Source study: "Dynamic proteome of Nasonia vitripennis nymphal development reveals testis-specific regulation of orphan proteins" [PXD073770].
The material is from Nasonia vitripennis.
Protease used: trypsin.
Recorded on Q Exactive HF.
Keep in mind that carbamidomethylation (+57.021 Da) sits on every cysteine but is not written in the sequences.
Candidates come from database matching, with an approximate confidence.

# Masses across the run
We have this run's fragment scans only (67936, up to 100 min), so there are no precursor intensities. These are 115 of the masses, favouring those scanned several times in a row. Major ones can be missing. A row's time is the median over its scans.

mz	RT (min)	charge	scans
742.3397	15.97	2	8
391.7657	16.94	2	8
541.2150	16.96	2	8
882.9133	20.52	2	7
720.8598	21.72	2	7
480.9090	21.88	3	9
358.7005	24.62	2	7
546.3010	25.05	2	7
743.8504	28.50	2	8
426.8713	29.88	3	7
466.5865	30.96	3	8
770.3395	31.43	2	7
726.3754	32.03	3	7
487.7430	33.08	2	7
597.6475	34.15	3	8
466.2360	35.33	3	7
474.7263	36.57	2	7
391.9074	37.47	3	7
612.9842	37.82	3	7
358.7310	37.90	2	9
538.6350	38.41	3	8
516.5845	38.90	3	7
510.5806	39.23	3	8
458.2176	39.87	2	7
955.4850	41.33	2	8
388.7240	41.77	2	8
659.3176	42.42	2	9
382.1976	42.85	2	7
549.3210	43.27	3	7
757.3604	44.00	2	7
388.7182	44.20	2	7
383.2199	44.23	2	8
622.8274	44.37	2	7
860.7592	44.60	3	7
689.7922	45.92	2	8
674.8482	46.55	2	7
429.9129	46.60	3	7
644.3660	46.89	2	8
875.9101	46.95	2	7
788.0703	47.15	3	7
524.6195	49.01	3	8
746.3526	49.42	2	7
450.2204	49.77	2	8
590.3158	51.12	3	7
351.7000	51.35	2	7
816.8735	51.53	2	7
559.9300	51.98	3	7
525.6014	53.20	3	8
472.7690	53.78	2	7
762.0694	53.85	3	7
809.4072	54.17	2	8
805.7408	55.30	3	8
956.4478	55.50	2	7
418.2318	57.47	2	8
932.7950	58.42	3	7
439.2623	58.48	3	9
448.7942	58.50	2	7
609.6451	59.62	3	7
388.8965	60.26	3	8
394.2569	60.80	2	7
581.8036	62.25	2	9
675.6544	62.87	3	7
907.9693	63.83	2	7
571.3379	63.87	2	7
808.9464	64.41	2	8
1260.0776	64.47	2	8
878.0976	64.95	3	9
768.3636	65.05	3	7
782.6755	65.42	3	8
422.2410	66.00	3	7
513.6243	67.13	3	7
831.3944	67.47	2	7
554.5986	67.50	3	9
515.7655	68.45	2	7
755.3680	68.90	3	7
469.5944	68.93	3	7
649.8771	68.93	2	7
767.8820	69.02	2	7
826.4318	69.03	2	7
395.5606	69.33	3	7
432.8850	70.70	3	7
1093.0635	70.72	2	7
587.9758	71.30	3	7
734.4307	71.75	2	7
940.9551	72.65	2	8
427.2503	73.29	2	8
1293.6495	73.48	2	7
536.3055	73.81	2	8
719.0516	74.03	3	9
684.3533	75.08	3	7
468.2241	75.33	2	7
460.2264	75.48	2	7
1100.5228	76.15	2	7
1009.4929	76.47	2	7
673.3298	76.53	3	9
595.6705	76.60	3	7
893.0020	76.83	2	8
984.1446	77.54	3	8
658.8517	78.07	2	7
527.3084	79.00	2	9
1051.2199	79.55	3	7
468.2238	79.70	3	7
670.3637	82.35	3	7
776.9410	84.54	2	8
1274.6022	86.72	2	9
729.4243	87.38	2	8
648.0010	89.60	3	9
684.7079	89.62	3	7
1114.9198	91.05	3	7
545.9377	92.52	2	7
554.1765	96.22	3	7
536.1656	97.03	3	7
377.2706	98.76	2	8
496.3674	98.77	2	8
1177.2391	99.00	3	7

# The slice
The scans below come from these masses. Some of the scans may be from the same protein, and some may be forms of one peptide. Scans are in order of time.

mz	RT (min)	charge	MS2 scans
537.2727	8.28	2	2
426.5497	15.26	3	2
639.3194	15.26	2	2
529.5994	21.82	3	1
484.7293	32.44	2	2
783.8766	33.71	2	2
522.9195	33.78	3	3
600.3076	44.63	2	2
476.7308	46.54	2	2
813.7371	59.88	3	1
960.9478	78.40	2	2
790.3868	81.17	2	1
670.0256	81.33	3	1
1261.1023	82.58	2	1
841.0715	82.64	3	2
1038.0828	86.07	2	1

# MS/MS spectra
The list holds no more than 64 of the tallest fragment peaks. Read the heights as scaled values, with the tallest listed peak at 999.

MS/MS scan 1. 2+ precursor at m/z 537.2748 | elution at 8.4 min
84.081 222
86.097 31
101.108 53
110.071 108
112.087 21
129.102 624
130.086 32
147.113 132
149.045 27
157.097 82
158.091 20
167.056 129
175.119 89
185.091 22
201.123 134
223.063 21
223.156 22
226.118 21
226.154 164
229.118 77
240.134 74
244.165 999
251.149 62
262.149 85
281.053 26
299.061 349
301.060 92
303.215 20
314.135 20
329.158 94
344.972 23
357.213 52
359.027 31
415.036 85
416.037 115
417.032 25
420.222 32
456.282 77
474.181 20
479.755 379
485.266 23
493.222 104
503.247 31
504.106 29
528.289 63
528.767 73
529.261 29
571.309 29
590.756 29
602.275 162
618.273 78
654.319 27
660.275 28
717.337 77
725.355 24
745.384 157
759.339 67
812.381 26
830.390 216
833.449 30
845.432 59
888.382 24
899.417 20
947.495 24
Likeliest peptide: VEKVDSGDPK (almost certain, 99%)
Matched peaks:
* 147.113 = y1
* 244.165 = y2
* 503.247 = y5
* 618.273 = y6
* 717.337 = y7
* 845.432 = y8
* 229.118 = b2
* 357.213 = b3
* 456.282 = b4
* 571.309 = b5
* 830.390 = b8
* 129.102 = y1-H2O
* 130.086 = y1-NH3
* 226.154 = y2-H2O
* 812.381 = b8-H2O
* 201.123 = a2
* 528.767 = precursor-NH3²⁺
* 84.081 = K-NH3 immonium
* 101.108 = K immonium
Likely interfering peptide: DGRPVEASSR, charge 2, m/z 537.27; its peaks: y1 175.119, y2 262.149, b3 329.158, y4 420.222, b6 654.319, b7 725.355, y7 745.384, b9 899.417

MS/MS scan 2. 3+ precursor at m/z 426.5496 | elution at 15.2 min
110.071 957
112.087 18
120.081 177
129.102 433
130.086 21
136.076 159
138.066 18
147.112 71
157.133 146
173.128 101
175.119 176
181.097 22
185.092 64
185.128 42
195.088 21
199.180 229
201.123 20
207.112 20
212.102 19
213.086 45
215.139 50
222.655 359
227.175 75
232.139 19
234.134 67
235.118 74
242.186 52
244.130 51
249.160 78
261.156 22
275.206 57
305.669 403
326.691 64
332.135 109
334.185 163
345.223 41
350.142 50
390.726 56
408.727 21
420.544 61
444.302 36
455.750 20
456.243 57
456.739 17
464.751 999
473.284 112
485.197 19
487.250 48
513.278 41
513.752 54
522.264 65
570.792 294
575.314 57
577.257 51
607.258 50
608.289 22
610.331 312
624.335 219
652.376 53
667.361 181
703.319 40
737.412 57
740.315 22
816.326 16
Likeliest peptide: HPDPNASDLRR (almost certain, 99%)
Matched peaks:
* 175.119 = y1
* 444.302 = y3
* 222.655 = y3²⁺
* 464.751 = y8²⁺
* 522.264 = y9²⁺
* 570.792 = y10²⁺
* 235.118 = b2
* 350.142 = b3
* 455.750 = y8-H2O²⁺
* 513.752 = y9-NH3²⁺
* 332.135 = b3-H2O
* 816.326 = b8-H2O
* 420.544 = precursor-H2O³⁺
* 185.092 = internal-PD-CO
* 212.102 = internal-PN
* 213.086 = internal-PD
* 485.197 = internal-PNASD
* 110.071 = H immonium
* 112.087 = R-NH3 immonium

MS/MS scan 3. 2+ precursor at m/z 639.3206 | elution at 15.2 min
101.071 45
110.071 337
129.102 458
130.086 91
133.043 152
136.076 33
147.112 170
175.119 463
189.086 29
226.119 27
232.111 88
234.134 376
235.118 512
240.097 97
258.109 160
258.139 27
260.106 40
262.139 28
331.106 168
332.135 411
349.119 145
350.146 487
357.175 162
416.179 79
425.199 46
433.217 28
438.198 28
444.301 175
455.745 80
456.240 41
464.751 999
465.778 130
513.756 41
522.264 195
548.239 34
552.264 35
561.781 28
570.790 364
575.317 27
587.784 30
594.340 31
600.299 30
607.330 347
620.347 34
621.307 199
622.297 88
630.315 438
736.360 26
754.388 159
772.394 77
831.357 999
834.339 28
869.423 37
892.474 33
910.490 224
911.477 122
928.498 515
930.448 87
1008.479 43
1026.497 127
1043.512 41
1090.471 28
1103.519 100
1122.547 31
The same neutral mass as scan 2, in a different charge state and at about the same time. Shared peaks include that scan's b2, b3, y1, y3, y8²⁺, y9²⁺ and y10²⁺.
Likeliest peptide: HPDPNASDLRR (almost certain, 98%)
Matched peaks:
* 175.119 = y1
* 444.301 = y3
* 928.498 = y8
* 464.751 = y8²⁺
* 1043.512 = y9
* 522.264 = y9²⁺
* 570.790 = y10²⁺
* 235.118 = b2
* 350.146 = b3
* 834.339 = b8
* 1103.519 = b10
* 552.264 = b10²⁺
* 910.490 = y8-H2O
* 911.477 = y8-NH3
* 455.745 = y8-H2O²⁺
* 456.240 = y8-NH3²⁺
* 1026.497 = y9-NH3
* 513.756 = y9-NH3²⁺
* 561.781 = y10-H2O²⁺
* 332.135 = b3-H2O
* 630.315 = precursor-H2O²⁺
* 110.071 = H immonium
Likely interfering peptide: STCVPADDNSGR, charge 2, m/z 639.77; its peaks: b2 189.086, b3 349.119, y4 433.217, y5 548.239, y8 831.357

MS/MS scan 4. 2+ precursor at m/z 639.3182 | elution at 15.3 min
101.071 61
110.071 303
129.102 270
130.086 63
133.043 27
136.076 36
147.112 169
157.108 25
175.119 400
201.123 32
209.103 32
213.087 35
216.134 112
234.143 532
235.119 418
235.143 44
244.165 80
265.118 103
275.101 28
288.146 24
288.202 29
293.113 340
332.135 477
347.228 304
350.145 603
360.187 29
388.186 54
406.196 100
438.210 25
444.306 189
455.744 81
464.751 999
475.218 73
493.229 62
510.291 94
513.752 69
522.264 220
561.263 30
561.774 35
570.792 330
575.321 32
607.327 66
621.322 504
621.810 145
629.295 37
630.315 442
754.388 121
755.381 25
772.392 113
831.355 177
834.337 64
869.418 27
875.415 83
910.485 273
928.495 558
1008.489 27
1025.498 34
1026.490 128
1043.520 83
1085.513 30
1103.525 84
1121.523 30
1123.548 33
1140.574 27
Same precursor as scan 3 and at about the same time. Recurring here: scan 3's b10, y1, y3, y8, y8²⁺, y9, y9²⁺ and y10²⁺.
Likeliest peptide: HPDPNASDLRR (highly likely, 95%)
Matched peaks:
* 175.119 = y1
* 444.306 = y3
* 928.495 = y8
* 464.751 = y8²⁺
* 1043.520 = y9
* 522.264 = y9²⁺
* 1140.574 = y10
* 570.792 = y10²⁺
* 235.119 = b2
* 350.145 = b3
* 834.337 = b8
* 1103.525 = b10
* 157.108 = y1-H2O
* 910.485 = y8-H2O
* 455.744 = y8-H2O²⁺
* 1026.490 = y9-NH3
* 513.752 = y9-NH3²⁺
* 1123.548 = y10-NH3
* 332.135 = b3-H2O
* 1085.513 = b10-H2O
* 630.315 = precursor-H2O²⁺
* 213.087 = internal-PD
* 110.071 = H immonium

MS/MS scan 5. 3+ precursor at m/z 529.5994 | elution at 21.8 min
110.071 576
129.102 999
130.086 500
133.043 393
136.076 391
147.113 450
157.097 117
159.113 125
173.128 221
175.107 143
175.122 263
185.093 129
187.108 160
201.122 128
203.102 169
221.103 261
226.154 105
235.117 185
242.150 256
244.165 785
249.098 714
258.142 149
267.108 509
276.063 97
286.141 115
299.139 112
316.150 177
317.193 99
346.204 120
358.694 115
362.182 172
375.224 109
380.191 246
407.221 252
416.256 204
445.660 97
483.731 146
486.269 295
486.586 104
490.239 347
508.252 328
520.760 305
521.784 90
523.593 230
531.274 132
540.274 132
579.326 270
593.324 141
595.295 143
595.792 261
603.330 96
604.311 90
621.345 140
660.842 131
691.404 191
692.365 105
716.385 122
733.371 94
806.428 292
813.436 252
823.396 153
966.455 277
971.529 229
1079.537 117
Likeliest peptide: EHIQICDSTKVEK (almost certain, 99%)
Matched peaks:
* 147.113 = y1
* 375.224 = y3
* 691.404 = y6
* 346.204 = y6²⁺
* 806.428 = y7
* 966.455 = y8
* 483.731 = y8²⁺
* 1079.537 = y9
* 540.274 = y9²⁺
* 604.311 = y10²⁺
* 660.842 = y11²⁺
* 486.586 = y12³⁺
* 267.108 = b2
* 380.191 = b3
* 508.252 = b4
* 621.345 = b5
* 129.102 = y1-H2O
* 130.086 = y1-NH3
* 258.142 = y2-H2O
* 531.274 = y9-H2O²⁺
* 595.295 = y10-H2O²⁺
* 595.792 = y10-NH3²⁺
* 249.098 = b2-H2O
* 362.182 = b3-H2O
* 490.239 = b4-H2O
* 603.330 = b5-H2O
* 523.593 = precursor-H2O³⁺
* 242.150 = internal-IQ
* 276.063 = internal-CD
* 110.071 = H immonium
* 133.043 = C(cam) immonium

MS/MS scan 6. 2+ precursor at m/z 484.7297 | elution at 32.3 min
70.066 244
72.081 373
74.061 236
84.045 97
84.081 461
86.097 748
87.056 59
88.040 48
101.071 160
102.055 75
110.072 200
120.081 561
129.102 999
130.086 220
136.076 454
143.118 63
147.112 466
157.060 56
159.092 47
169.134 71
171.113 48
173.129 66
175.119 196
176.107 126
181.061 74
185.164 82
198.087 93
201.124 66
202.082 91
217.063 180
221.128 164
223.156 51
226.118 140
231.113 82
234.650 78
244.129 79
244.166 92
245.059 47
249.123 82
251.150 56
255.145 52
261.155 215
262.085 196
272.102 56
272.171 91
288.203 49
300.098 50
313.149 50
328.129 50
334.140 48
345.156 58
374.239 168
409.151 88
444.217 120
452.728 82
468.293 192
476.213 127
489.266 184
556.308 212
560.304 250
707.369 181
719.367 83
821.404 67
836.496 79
Likeliest peptide: M[Oxidation]NFADLNK (almost certain, 99%)
Matched peaks:
* 147.112 = y1
* 261.155 = y2
* 374.239 = y3
* 489.266 = y4
* 560.304 = y5
* 707.369 = y6
* 262.085 = b2
* 409.151 = b3
* 129.102 = y1-H2O
* 130.086 = y1-NH3
* 244.129 = y2-NH3
* 198.087 = b2-CH4SO
* 245.059 = b2-NH3
* 345.156 = b3-CH4SO
* 452.728 = precursor-CH4SO²⁺
* 476.213 = precursor-NH3²⁺
* 334.140 = internal-FAD
* 84.081 = K-NH3 immonium
* 86.097 = L/I immonium
* 87.056 = N immonium
* 88.040 = D immonium
* 120.081 = F immonium

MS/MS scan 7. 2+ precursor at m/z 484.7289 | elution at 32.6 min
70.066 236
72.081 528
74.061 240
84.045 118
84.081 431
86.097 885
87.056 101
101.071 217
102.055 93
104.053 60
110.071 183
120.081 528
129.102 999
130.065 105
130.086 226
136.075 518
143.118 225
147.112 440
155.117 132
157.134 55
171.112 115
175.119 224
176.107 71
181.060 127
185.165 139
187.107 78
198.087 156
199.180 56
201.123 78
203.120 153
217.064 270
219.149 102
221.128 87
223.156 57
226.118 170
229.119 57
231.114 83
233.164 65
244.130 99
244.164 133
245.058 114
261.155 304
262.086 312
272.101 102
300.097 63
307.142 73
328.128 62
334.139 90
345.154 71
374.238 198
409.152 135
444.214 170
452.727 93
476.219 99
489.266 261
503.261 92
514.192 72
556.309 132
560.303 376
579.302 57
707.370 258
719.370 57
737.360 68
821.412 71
Same precursor as scan 6 and at about the same time. Shared peaks include scan 6's b2, b3, y1, y2, y3, y4, y5 and y6.
Likeliest peptide: M[Oxidation]NFADLNK (almost certain, 99%)
Matched peaks:
* 147.112 = y1
* 261.155 = y2
* 374.238 = y3
* 489.266 = y4
* 560.303 = y5
* 707.370 = y6
* 821.412 = y7
* 262.086 = b2
* 409.152 = b3
* 129.102 = y1-H2O
* 130.086 = y1-NH3
* 244.130 = y2-NH3
* 198.087 = b2-CH4SO
* 245.058 = b2-NH3
* 345.154 = b3-CH4SO
* 452.727 = precursor-CH4SO²⁺
* 476.219 = precursor-NH3²⁺
* 334.139 = internal-FAD
* 84.081 = K-NH3 immonium
* 86.097 = L/I immonium
* 87.056 = N immonium
* 104.053 = M immonium
* 120.081 = F immonium

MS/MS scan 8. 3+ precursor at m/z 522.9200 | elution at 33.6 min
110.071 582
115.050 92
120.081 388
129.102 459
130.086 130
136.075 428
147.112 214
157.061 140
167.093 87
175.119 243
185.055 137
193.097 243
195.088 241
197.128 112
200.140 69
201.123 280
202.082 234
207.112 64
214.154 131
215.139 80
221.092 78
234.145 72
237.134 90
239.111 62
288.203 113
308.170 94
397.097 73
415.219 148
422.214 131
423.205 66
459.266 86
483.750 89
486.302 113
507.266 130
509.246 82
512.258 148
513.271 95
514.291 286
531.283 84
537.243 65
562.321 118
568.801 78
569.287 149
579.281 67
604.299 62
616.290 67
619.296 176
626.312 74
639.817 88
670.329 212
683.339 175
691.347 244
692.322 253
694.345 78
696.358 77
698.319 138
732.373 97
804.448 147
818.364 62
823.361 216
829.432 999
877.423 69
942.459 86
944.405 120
Likeliest peptide: SNNDLGHPLCGNLR (almost certain, 99%)
Matched peaks:
* 175.119 = y1
* 288.203 = y2
* 459.266 = y4
* 619.296 = y5
* 732.373 = y6
* 829.432 = y7
* 415.219 = y7²⁺
* 483.750 = y8²⁺
* 512.258 = y9²⁺
* 568.801 = y10²⁺
* 626.312 = y11²⁺
* 683.339 = y12²⁺
* 202.082 = b2
* 185.055 = b2-NH3
* 308.170 = internal-LGH
* 110.071 = H immonium

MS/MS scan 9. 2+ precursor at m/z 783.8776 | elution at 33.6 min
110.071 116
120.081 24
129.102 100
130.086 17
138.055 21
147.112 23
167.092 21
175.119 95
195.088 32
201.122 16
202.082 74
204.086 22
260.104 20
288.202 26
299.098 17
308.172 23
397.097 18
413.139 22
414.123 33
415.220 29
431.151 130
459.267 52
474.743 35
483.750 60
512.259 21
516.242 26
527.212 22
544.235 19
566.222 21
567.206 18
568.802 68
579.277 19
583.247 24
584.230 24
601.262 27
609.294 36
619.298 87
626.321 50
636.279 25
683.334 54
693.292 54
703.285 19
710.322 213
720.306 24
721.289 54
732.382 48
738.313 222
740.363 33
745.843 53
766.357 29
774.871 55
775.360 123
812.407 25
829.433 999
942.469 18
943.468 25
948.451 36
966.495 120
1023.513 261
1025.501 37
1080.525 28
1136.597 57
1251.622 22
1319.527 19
Same neutral mass as scan 8, at another charge and at about the same time. The peaks in common include scan 8's y6, y7, y7²⁺, y8²⁺, y9²⁺, y10²⁺, y11²⁺ and y12²⁺.
Likeliest peptide: SNNDLGHPLCGNLR (almost certain, 99%)
Matched peaks:
* 175.119 = y1
* 288.202 = y2
* 459.267 = y4
* 619.298 = y5
* 732.382 = y6
* 829.433 = y7
* 415.220 = y7²⁺
* 966.495 = y8
* 483.750 = y8²⁺
* 1023.513 = y9
* 512.259 = y9²⁺
* 1136.597 = y10
* 568.802 = y10²⁺
* 1251.622 = y11
* 626.321 = y11²⁺
* 683.334 = y12²⁺
* 740.363 = y13²⁺
* 202.082 = b2
* 431.151 = b4
* 544.235 = b5
* 601.262 = b6
* 738.313 = b7
* 948.451 = b9
* 812.407 = y7-NH3
* 299.098 = b3-NH3
* 413.139 = b4-H2O
* 414.123 = b4-NH3
* 527.212 = b5-NH3
* 584.230 = b6-NH3
* 720.306 = b7-H2O
* 721.289 = b7-NH3
* 516.242 = a5
* 710.322 = a7
* 774.871 = precursor-H2O²⁺
* 775.360 = precursor-NH3²⁺
* 167.092 = internal-GH-CO
* 195.088 = internal-GH
* 308.172 = internal-LGH
* 110.071 = H immonium

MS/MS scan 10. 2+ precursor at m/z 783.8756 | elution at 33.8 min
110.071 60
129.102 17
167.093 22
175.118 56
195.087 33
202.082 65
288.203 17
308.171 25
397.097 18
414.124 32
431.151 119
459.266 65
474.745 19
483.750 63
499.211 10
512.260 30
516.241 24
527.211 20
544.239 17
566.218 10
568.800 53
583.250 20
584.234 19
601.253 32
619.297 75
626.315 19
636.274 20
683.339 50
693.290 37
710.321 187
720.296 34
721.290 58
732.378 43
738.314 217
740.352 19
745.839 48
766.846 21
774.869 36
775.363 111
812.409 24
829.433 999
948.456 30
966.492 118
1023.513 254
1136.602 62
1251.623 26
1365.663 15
The same neutral mass as scan 8, in a different charge state and at about the same time. The peaks in common include scan 8's y5, y6, y7, y8²⁺, y9²⁺, y10²⁺, y11²⁺ and y12²⁺.
Likeliest peptide: SNNDLGHPLCGNLR (almost certain, 99%)
Matched peaks:
* 175.118 = y1
* 288.203 = y2
* 459.266 = y4
* 619.297 = y5
* 732.378 = y6
* 829.433 = y7
* 966.492 = y8
* 483.750 = y8²⁺
* 1023.513 = y9
* 512.260 = y9²⁺
* 1136.602 = y10
* 568.800 = y10²⁺
* 1251.623 = y11
* 626.315 = y11²⁺
* 1365.663 = y12
* 683.339 = y12²⁺
* 740.352 = y13²⁺
* 202.082 = b2
* 431.151 = b4
* 544.239 = b5
* 601.253 = b6
* 738.314 = b7
* 948.456 = b9
* 583.250 = b11²⁺
* 812.409 = y7-NH3
* 414.124 = b4-NH3
* 527.211 = b5-NH3
* 584.234 = b6-NH3
* 720.296 = b7-H2O
* 721.290 = b7-NH3
* 516.241 = a5
* 710.321 = a7
* 774.869 = precursor-H2O²⁺
* 775.363 = precursor-NH3²⁺
* 167.093 = internal-GH-CO
* 195.087 = internal-GH
* 308.171 = internal-LGH
* 110.071 = H immonium

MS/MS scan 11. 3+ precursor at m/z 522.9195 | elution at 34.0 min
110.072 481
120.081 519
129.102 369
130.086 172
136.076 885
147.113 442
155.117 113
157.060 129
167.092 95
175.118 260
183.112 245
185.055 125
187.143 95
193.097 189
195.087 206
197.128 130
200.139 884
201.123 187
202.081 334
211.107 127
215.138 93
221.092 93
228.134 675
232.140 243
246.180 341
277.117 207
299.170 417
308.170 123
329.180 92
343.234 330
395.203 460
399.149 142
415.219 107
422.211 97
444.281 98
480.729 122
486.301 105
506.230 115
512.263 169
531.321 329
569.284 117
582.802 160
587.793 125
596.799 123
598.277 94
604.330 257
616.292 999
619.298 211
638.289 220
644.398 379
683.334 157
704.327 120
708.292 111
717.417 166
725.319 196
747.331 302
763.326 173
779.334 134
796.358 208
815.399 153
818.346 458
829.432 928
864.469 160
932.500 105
The same neutral mass as scan 10, at another charge and at about the same time. Shared peaks include that scan's b2, y1, y5, y7, y9²⁺ and y12²⁺.
Likeliest peptide: SNNDLGHPLCGNLR (highly likely, 90%)
Matched peaks:
* 175.118 = y1
* 619.298 = y5
* 829.432 = y7
* 415.219 = y7²⁺
* 512.263 = y9²⁺
* 683.334 = y12²⁺
* 202.081 = b2
* 185.055 = b2-NH3
* 818.346 = b8-NH3
* 110.072 = H immonium

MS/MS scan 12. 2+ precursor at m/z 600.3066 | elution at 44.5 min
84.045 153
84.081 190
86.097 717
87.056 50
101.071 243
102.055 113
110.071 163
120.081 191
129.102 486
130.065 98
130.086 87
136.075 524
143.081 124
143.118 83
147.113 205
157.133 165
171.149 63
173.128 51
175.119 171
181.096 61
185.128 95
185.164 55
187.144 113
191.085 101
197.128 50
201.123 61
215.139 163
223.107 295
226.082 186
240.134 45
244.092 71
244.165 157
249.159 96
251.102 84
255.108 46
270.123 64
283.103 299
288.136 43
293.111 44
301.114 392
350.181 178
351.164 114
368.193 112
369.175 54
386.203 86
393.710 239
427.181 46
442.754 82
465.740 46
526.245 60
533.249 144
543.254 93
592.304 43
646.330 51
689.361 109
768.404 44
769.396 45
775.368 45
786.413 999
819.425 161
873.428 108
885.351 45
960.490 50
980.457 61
Likeliest peptide: ENGIPPFSNPK (almost certain, 99%)
Matched peaks:
* 147.113 = y1
* 244.165 = y2
* 592.304 = y5
* 689.361 = y6
* 786.413 = y7
* 393.710 = y7²⁺
* 244.092 = b2
* 301.114 = b3
* 129.102 = y1-H2O
* 130.086 = y1-NH3
* 768.404 = y7-H2O
* 226.082 = b2-H2O
* 283.103 = b3-H2O
* 102.055 = a1
* 543.254 = internal-PPFSN
* 84.045 = E-H2O immonium
* 84.081 = K-NH3 immonium
* 86.097 = L/I immonium
* 87.056 = N immonium
* 120.081 = F immonium

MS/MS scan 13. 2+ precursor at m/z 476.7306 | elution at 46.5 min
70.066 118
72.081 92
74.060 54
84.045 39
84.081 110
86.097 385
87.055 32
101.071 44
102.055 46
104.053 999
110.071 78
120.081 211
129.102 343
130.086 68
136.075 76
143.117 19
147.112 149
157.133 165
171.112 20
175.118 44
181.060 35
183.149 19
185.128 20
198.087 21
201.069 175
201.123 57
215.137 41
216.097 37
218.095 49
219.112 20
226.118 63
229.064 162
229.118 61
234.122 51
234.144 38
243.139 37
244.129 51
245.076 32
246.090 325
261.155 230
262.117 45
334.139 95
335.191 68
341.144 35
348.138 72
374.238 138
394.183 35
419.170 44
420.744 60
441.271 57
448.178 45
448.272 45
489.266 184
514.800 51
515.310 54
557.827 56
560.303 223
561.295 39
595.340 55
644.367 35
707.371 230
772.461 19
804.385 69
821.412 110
Relative to scan 7, this peptide measures about 16.00 Da lighter. The peaks in common include that scan's y1, y2, y3, y4, y5, y6 and y7. Moved by the same mass: scan 7's b2 to 246.090.
Likeliest peptide: MNFADLNK (almost certain, 99%)
Matched peaks:
* 147.112 = y1
* 261.155 = y2
* 374.238 = y3
* 489.266 = y4
* 560.303 = y5
* 707.371 = y6
* 821.412 = y7
* 246.090 = b2
* 129.102 = y1-H2O
* 130.086 = y1-NH3
* 244.129 = y2-NH3
* 804.385 = y7-NH3
* 229.064 = b2-NH3
* 218.095 = a2
* 201.123 = internal-DL-CO
* 219.112 = internal-FA
* 229.118 = internal-DL
* 234.122 = internal-NF-CO
* 262.117 = internal-NF
* 334.139 = internal-FAD
* 448.178 = internal-NFAD
* 84.081 = K-NH3 immonium
* 86.097 = L/I immonium
* 87.055 = N immonium
* 104.053 = M immonium
* 120.081 = F immonium

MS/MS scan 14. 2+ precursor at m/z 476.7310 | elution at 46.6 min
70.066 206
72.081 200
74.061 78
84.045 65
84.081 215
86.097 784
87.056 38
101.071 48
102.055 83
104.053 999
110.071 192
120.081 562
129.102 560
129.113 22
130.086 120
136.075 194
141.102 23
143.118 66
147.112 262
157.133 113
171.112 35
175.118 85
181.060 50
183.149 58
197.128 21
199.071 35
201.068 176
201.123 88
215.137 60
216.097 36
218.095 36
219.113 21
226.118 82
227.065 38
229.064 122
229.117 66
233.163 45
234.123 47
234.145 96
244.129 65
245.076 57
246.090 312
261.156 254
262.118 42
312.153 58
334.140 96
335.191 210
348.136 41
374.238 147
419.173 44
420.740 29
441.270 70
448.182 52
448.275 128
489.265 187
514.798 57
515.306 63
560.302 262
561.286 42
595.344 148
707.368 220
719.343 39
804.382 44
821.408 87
The same precursor as scan 13 and at about the same time. Recurring here: scan 13's b2, y1, y2, y3, y4, y5, y6 and y7.
Likeliest peptide: MNFADLNK (almost certain, 99%)
Matched peaks:
* 147.112 = y1
* 261.156 = y2
* 374.238 = y3
* 489.265 = y4
* 560.302 = y5
* 707.368 = y6
* 821.408 = y7
* 246.090 = b2
* 129.102 = y1-H2O
* 130.086 = y1-NH3
* 244.129 = y2-NH3
* 804.382 = y7-NH3
* 229.064 = b2-NH3
* 218.095 = a2
* 201.123 = internal-DL-CO
* 219.113 = internal-FA
* 229.117 = internal-DL
* 234.123 = internal-NF-CO
* 262.118 = internal-NF
* 334.140 = internal-FAD
* 448.182 = internal-NFAD
* 84.081 = K-NH3 immonium
* 86.097 = L/I immonium
* 87.056 = N immonium
* 104.053 = M immonium
* 120.081 = F immonium

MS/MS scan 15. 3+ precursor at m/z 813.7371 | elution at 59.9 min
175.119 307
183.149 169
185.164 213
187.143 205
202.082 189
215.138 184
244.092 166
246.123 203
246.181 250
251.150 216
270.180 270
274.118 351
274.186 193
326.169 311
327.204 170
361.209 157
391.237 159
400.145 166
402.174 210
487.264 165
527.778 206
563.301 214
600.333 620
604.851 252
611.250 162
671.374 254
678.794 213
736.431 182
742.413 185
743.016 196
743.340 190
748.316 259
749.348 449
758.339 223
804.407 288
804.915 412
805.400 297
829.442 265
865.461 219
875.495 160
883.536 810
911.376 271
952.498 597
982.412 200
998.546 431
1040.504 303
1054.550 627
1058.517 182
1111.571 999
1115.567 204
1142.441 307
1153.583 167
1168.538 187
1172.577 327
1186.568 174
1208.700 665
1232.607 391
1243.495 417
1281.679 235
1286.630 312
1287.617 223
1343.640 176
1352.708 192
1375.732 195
Likeliest peptide: KYVKNEDYINGYSEYLVDVK (almost certain, 99%)
Matched peaks:
* 246.181 = y2
* 361.209 = y3
* 736.431 = y6
* 865.461 = y7
* 952.498 = y8
* 1115.567 = y9
* 1172.577 = y10
* 1286.630 = y11
* 391.237 = b3
* 1040.504 = b8
* 1153.583 = b9
Likely interfering peptide: SWAGLGPQSAAPDLQK, charge 2, m/z 813.42; its peaks: b2 274.118, b4 402.174, y5 600.333, y6 671.374, y7 742.413, y8 829.442, y10 1054.550, y11 1111.571, y13 1281.679, y14 1352.708

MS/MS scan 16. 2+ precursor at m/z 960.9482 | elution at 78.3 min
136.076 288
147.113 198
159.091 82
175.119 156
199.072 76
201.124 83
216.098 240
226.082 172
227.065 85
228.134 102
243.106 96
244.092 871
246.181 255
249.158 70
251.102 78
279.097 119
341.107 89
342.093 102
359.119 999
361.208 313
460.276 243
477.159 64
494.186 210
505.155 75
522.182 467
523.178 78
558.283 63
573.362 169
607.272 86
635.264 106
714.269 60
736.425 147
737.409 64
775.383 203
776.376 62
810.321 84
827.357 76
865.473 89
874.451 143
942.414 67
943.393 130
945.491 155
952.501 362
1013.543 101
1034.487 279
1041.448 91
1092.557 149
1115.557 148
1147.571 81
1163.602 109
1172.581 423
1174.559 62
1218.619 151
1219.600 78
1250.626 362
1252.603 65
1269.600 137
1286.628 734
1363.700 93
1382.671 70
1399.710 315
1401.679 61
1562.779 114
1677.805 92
Compared with scan 15, this peptide measures about 518.31 Da lighter. Shared peaks include scan 15's y2, y3, y6, y7, y8, y9, y10 and y11. Moved by the same mass: scan 15's b9 to 635.264 (b5 here).
Likeliest peptide: NEDYINGYSEYLVDVK (almost certain, 99%)
Matched peaks:
* 147.113 = y1
* 246.181 = y2
* 361.208 = y3
* 460.276 = y4
* 573.362 = y5
* 736.425 = y6
* 865.473 = y7
* 952.501 = y8
* 1115.557 = y9
* 558.283 = y9²⁺
* 1172.581 = y10
* 1286.628 = y11
* 1399.710 = y12
* 1562.779 = y13
* 1677.805 = y14
* 244.092 = b2
* 359.119 = b3
* 522.182 = b4
* 635.264 = b5
* 1269.600 = y11-NH3
* 1382.671 = y12-NH3
* 226.082 = b2-H2O
* 227.065 = b2-NH3
* 341.107 = b3-H2O
* 342.093 = b3-NH3
* 505.155 = b4-NH3
* 216.098 = a2
* 494.186 = a4
* 607.272 = a5
* 228.134 = internal-IN
* 251.102 = internal-YS
* 279.097 = internal-DY
* 136.076 = Y immonium

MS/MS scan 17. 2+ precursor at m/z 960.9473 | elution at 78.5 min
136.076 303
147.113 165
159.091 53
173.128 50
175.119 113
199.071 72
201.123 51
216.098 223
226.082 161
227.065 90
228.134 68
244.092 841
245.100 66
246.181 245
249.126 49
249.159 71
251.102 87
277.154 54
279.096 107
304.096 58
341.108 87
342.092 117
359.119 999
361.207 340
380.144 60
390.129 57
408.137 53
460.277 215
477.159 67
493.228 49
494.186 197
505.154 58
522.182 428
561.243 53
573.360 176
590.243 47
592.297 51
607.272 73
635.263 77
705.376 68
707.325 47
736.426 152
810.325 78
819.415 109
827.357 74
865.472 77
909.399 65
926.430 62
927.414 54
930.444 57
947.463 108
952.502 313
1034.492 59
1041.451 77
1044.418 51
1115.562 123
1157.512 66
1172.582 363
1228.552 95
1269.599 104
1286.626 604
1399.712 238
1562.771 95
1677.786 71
Same precursor as scan 16 and at about the same time. Shared peaks include scan 16's y7, y8, y9, y10, y11, y12, y13 and y14.
Likeliest peptide: NEDYINGYSEYLVDVK (almost certain, 99%)
Matched peaks:
* 147.113 = y1
* 246.181 = y2
* 361.207 = y3
* 460.277 = y4
* 573.360 = y5
* 736.426 = y6
* 865.472 = y7
* 952.502 = y8
* 1115.562 = y9
* 1172.582 = y10
* 1286.626 = y11
* 1399.712 = y12
* 1562.771 = y13
* 1677.786 = y14
* 244.092 = b2
* 359.119 = b3
* 522.182 = b4
* 635.263 = b5
* 1269.599 = y11-NH3
* 226.082 = b2-H2O
* 227.065 = b2-NH3
* 341.108 = b3-H2O
* 342.092 = b3-NH3
* 505.154 = b4-NH3
* 216.098 = a2
* 494.186 = a4
* 607.272 = a5
* 228.134 = internal-IN
* 249.159 = internal-YI-CO
* 251.102 = internal-YS
* 277.154 = internal-YI
* 279.096 = internal-DY
* 380.144 = internal-YSE
* 390.129 = internal-EDY-H2O
* 408.137 = internal-EDY
* 493.228 = internal-SEYL
* 136.076 = Y immonium

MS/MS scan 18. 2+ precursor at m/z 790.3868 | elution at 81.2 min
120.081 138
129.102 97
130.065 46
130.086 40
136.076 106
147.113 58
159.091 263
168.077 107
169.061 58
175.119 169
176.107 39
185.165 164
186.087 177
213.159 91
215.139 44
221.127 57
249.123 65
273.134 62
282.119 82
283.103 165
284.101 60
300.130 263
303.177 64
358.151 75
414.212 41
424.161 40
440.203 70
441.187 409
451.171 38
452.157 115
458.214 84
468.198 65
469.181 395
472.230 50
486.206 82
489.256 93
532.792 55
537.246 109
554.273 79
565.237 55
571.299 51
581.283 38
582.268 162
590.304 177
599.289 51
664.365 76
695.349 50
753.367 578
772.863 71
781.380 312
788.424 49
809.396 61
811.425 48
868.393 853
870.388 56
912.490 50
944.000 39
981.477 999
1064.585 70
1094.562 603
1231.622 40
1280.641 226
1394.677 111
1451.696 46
Likeliest peptide: QGNWLIDYTWQR (almost certain, 99%)
Matched peaks:
* 175.119 = y1
* 303.177 = y2
* 489.256 = y3
* 590.304 = y4
* 753.367 = y5
* 868.393 = y6
* 981.477 = y7
* 1094.562 = y8
* 1280.641 = y9
* 1394.677 = y10
* 1451.696 = y11
* 186.087 = b2
* 300.130 = b3
* 486.206 = b4
* 599.289 = b5
* 472.230 = y3-NH3
* 168.077 = b2-H2O
* 169.061 = b2-NH3
* 282.119 = b3-H2O
* 283.103 = b3-NH3
* 468.198 = b4-H2O
* 469.181 = b4-NH3
* 581.283 = b5-H2O
* 582.268 = b5-NH3
* 695.349 = b6-NH3
* 809.396 = b7-H2O
* 458.214 = a4
* 571.299 = a5
* 781.380 = precursor-H2O²⁺
* 358.151 = internal-GNW
* 414.212 = internal-NWL
* 136.076 = Y immonium
* 159.091 = W immonium

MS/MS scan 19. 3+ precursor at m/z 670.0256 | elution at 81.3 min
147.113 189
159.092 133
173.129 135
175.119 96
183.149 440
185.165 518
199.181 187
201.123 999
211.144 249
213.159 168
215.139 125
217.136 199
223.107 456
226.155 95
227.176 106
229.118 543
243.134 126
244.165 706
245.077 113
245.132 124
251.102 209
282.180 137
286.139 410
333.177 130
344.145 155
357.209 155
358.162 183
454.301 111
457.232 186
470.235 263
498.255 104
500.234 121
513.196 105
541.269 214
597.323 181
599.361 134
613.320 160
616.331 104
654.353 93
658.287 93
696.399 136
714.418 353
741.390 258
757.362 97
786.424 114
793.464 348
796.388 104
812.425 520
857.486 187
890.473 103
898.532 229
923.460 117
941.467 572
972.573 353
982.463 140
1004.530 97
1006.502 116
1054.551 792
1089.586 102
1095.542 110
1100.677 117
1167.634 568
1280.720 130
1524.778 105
Likeliest peptide: VEGVVDEIILEASLAHGEK (almost certain, 99%)
Matched peaks:
* 147.113 = y1
* 333.177 = y3
* 470.235 = y4
* 541.269 = y5
* 654.353 = y6
* 741.390 = y7
* 812.425 = y8
* 941.467 = y9
* 1054.551 = y10
* 1167.634 = y11
* 1280.720 = y12
* 1524.778 = y14
* 890.473 = y17²⁺
* 229.118 = b2
* 286.139 = b3
* 923.460 = y9-H2O
* 201.123 = a2
* 1004.530 = precursor²⁺
* 199.181 = internal-II-CO
* 215.139 = internal-EI-CO
* 227.176 = internal-II
* 243.134 = internal-EI
* 245.077 = internal-DE
* 344.145 = internal-VDE
* 358.162 = internal-DEI
* 457.232 = internal-VDEI

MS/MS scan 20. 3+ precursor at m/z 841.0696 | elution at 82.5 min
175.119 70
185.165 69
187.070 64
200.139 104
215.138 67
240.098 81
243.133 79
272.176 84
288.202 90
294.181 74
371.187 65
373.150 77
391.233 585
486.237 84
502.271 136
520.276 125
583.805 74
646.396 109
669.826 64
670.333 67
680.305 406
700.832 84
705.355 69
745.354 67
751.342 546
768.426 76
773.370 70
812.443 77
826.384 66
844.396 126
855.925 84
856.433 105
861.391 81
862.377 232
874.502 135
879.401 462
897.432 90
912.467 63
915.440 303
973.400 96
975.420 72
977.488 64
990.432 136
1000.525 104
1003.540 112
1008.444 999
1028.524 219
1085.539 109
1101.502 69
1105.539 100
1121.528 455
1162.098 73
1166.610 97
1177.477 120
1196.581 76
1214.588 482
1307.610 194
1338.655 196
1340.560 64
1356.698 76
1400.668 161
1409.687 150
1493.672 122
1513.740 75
Likeliest peptide: LKEDEGTAALGEWLEQACEPFK (almost certain, 98%)
Matched peaks:
* 294.181 = y2
* 391.233 = y3
* 520.276 = y4
* 680.305 = y5
* 751.342 = y6
* 879.401 = y7
* 1008.444 = y8
* 1121.528 = y9
* 1307.610 = y10
* 1493.672 = y12
* 773.370 = b7
* 844.396 = b8
* 915.440 = b9
* 1028.524 = b10
* 1085.539 = b11
* 1214.588 = b12
* 1400.668 = b13
* 700.832 = b13²⁺
* 1513.740 = b14
* 861.391 = y7-H2O
* 862.377 = y7-NH3
* 990.432 = y8-H2O
* 826.384 = b8-H2O
* 897.432 = b9-H2O
* 1196.581 = b12-H2O
* 187.070 = internal-EG
* 215.138 = internal-LE-CO
* 243.133 = internal-LE
* 373.150 = internal-GEW
* 486.237 = internal-LGEW
Likely interfering peptide: AKLEQELSTLAGDYEEVTKELR, charge 3, m/z 841.44; its peaks: y1 175.119, b2 200.139, y2 288.202, y7 874.502, b9 1000.525, y8 1003.540, y9 1166.610, y11 1338.655, b13 1356.698, y12 1409.687

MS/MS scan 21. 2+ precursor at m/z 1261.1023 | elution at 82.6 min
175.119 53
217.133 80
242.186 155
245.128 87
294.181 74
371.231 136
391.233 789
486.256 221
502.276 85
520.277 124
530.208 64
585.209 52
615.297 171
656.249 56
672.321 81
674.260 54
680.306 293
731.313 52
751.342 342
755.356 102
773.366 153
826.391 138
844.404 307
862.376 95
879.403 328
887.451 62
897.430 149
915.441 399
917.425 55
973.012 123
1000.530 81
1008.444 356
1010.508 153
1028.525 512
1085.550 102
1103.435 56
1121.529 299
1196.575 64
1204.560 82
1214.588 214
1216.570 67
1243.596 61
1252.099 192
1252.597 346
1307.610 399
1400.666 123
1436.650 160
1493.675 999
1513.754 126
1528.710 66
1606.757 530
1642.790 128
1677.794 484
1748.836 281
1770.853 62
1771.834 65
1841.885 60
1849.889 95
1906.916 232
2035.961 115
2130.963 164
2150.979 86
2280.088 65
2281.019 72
Same neutral mass as scan 20, in a different charge state and at about the same time. Shared peaks include scan 20's y4, y5, y6, y7, y8, y9, y10 and y12.
Likeliest peptide: LKEDEGTAALGEWLEQACEPFK (almost certain, 99%)
Matched peaks:
* 294.181 = y2
* 391.233 = y3
* 520.277 = y4
* 680.306 = y5
* 751.342 = y6
* 879.403 = y7
* 1008.444 = y8
* 1121.529 = y9
* 1307.610 = y10
* 1436.650 = y11
* 1493.675 = y12
* 1606.757 = y13
* 1677.794 = y14
* 1748.836 = y15
* 1849.889 = y16
* 1906.916 = y17
* 2035.961 = y18
* 2150.979 = y19
* 1204.560 = y21²⁺
* 242.186 = b2
* 371.231 = b3
* 486.256 = b4
* 615.297 = b5
* 672.321 = b6
* 773.366 = b7
* 844.404 = b8
* 915.441 = b9
* 1028.525 = b10
* 1085.550 = b11
* 1214.588 = b12
* 1400.666 = b13
* 1513.754 = b14
* 1642.790 = b15
* 1770.853 = b16
* 1841.885 = b17
* 2130.963 = b19
* 862.376 = y7-NH3
* 755.356 = b7-H2O
* 826.391 = b8-H2O
* 897.430 = b9-H2O
* 1010.508 = b10-H2O
* 1196.575 = b12-H2O
* 887.451 = a9
* 1000.530 = a10
* 1252.099 = precursor-H2O²⁺
* 1252.597 = precursor-NH3²⁺
* 217.133 = internal-PF-CO
* 245.128 = internal-PF

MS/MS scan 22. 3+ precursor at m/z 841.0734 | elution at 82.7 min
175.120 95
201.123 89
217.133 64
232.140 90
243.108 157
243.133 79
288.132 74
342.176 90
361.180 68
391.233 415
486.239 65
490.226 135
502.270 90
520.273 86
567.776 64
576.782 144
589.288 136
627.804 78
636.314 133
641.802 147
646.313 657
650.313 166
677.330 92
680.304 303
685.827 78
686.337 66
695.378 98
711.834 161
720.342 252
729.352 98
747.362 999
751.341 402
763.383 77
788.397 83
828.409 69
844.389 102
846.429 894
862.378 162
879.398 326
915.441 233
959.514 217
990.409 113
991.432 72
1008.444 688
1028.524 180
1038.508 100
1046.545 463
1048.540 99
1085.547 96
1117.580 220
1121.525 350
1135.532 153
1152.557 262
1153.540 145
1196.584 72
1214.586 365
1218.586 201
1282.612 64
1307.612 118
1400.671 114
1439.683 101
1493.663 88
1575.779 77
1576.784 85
Same neutral mass as scan 21, at another charge and at about the same time. The peaks in common include scan 21's y4, y5, y6, y7, y8, y9, y10 and y12.
Likeliest peptide: LKEDEGTAALGEWLEQACEPFK (highly likely, 90%)
Matched peaks:
* 391.233 = y3
* 520.273 = y4
* 680.304 = y5
* 751.341 = y6
* 879.398 = y7
* 1008.444 = y8
* 1121.525 = y9
* 1307.612 = y10
* 1493.663 = y12
* 915.441 = b9
* 1028.524 = b10
* 1085.547 = b11
* 1214.586 = b12
* 1400.671 = b13
* 502.270 = y4-H2O
* 862.378 = y7-NH3
* 1196.584 = b12-H2O

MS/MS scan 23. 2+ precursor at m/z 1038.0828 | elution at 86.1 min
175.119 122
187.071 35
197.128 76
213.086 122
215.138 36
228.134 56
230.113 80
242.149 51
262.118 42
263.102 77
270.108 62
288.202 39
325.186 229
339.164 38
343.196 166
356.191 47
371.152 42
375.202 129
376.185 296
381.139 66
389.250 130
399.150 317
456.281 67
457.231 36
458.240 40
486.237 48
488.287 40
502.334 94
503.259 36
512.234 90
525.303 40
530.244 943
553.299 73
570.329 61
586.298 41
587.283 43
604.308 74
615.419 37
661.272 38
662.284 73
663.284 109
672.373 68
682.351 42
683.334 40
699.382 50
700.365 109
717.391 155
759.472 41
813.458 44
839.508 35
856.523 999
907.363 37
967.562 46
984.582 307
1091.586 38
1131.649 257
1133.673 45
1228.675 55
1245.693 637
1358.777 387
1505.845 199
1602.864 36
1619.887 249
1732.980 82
Likeliest peptide: ITQLNFINFQPGSIITIR (almost certain, 99%)
Matched peaks:
* 175.119 = y1
* 288.202 = y2
* 389.250 = y3
* 502.334 = y4
* 615.419 = y5
* 759.472 = y7
* 856.523 = y8
* 984.582 = y9
* 1131.649 = y10
* 1245.693 = y11
* 1358.777 = y12
* 1505.845 = y13
* 1619.887 = y14
* 1732.980 = y15
* 215.138 = b2
* 343.196 = b3
* 456.281 = b4
* 570.329 = b5
* 717.391 = b6
* 1091.586 = b9
* 967.562 = y9-NH3
* 1228.675 = y11-NH3
* 1602.864 = y14-NH3
* 197.128 = b2-H2O
* 325.186 = b3-H2O
* 553.299 = b5-NH3
* 699.382 = b6-H2O
* 700.365 = b6-NH3
* 228.134 = internal-LN
* 230.113 = internal-TQ
* 242.149 = internal-QL
* 262.118 = internal-NF
* 356.191 = internal-QLN
* 375.202 = internal-LNF
* 488.287 = internal-LNFI
* 503.259 = internal-QLNF

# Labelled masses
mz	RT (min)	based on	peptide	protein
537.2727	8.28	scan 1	VEKVDSGDPK	Glycogen debranching enzyme (A0A7M7IZC2)
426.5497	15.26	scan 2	HPDPNASDLRR	Glycogen debranching enzyme (A0A7M7IZC2)
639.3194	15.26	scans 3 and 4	HPDPNASDLRR	Glycogen debranching enzyme (A0A7M7IZC2)
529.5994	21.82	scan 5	EHIQICDSTKVEK	Glycogen debranching enzyme (A0A7M7IZC2)
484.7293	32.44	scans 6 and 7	M[Oxidation]NFADLNK	Glycogen debranching enzyme (A0A7M7IZC2)
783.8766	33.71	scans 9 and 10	SNNDLGHPLCGNLR	Glycogen debranching enzyme (A0A7M7IZC2)
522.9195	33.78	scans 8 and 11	SNNDLGHPLCGNLR	Glycogen debranching enzyme (A0A7M7IZC2)
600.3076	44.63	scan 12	ENGIPPFSNPK	Glycogen debranching enzyme (A0A7M7IZC2)
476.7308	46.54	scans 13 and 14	MNFADLNK	Glycogen debranching enzyme (A0A7M7IZC2)
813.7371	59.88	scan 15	KYVKNEDYINGYSEYLVDVK	Glycogen debranching enzyme (A0A7M7IZC2)
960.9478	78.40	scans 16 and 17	NEDYINGYSEYLVDVK	Glycogen debranching enzyme (A0A7M7IZC2)
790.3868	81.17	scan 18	QGNWLIDYTWQR	Glycogen debranching enzyme (A0A7M7IZC2)
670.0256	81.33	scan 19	VEGVVDEIILEASLAHGEK	Glycogen debranching enzyme (A0A7M7IZC2)
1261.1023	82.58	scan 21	LKEDEGTAALGEWLEQACEPFK	Glycogen debranching enzyme (A0A7M7IZC2)
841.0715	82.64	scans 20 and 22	LKEDEGTAALGEWLEQACEPFK	Glycogen debranching enzyme (A0A7M7IZC2)
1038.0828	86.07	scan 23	ITQLNFINFQPGSIITIR	Glycogen debranching enzyme (A0A7M7IZC2)

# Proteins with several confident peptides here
- Scans 1, 2, 3, 4, 5, 6, 7, 8, 9, 10, 11, 12, 13, 14, 15, 16, 17, 18, 19, 20, 21, 22 and 23: 12 peptides of Glycogen debranching enzyme (A0A7M7IZC2). These scans cover residues 829-839, 846-933, 969-976 and 1021-1068 of its 1622 residues.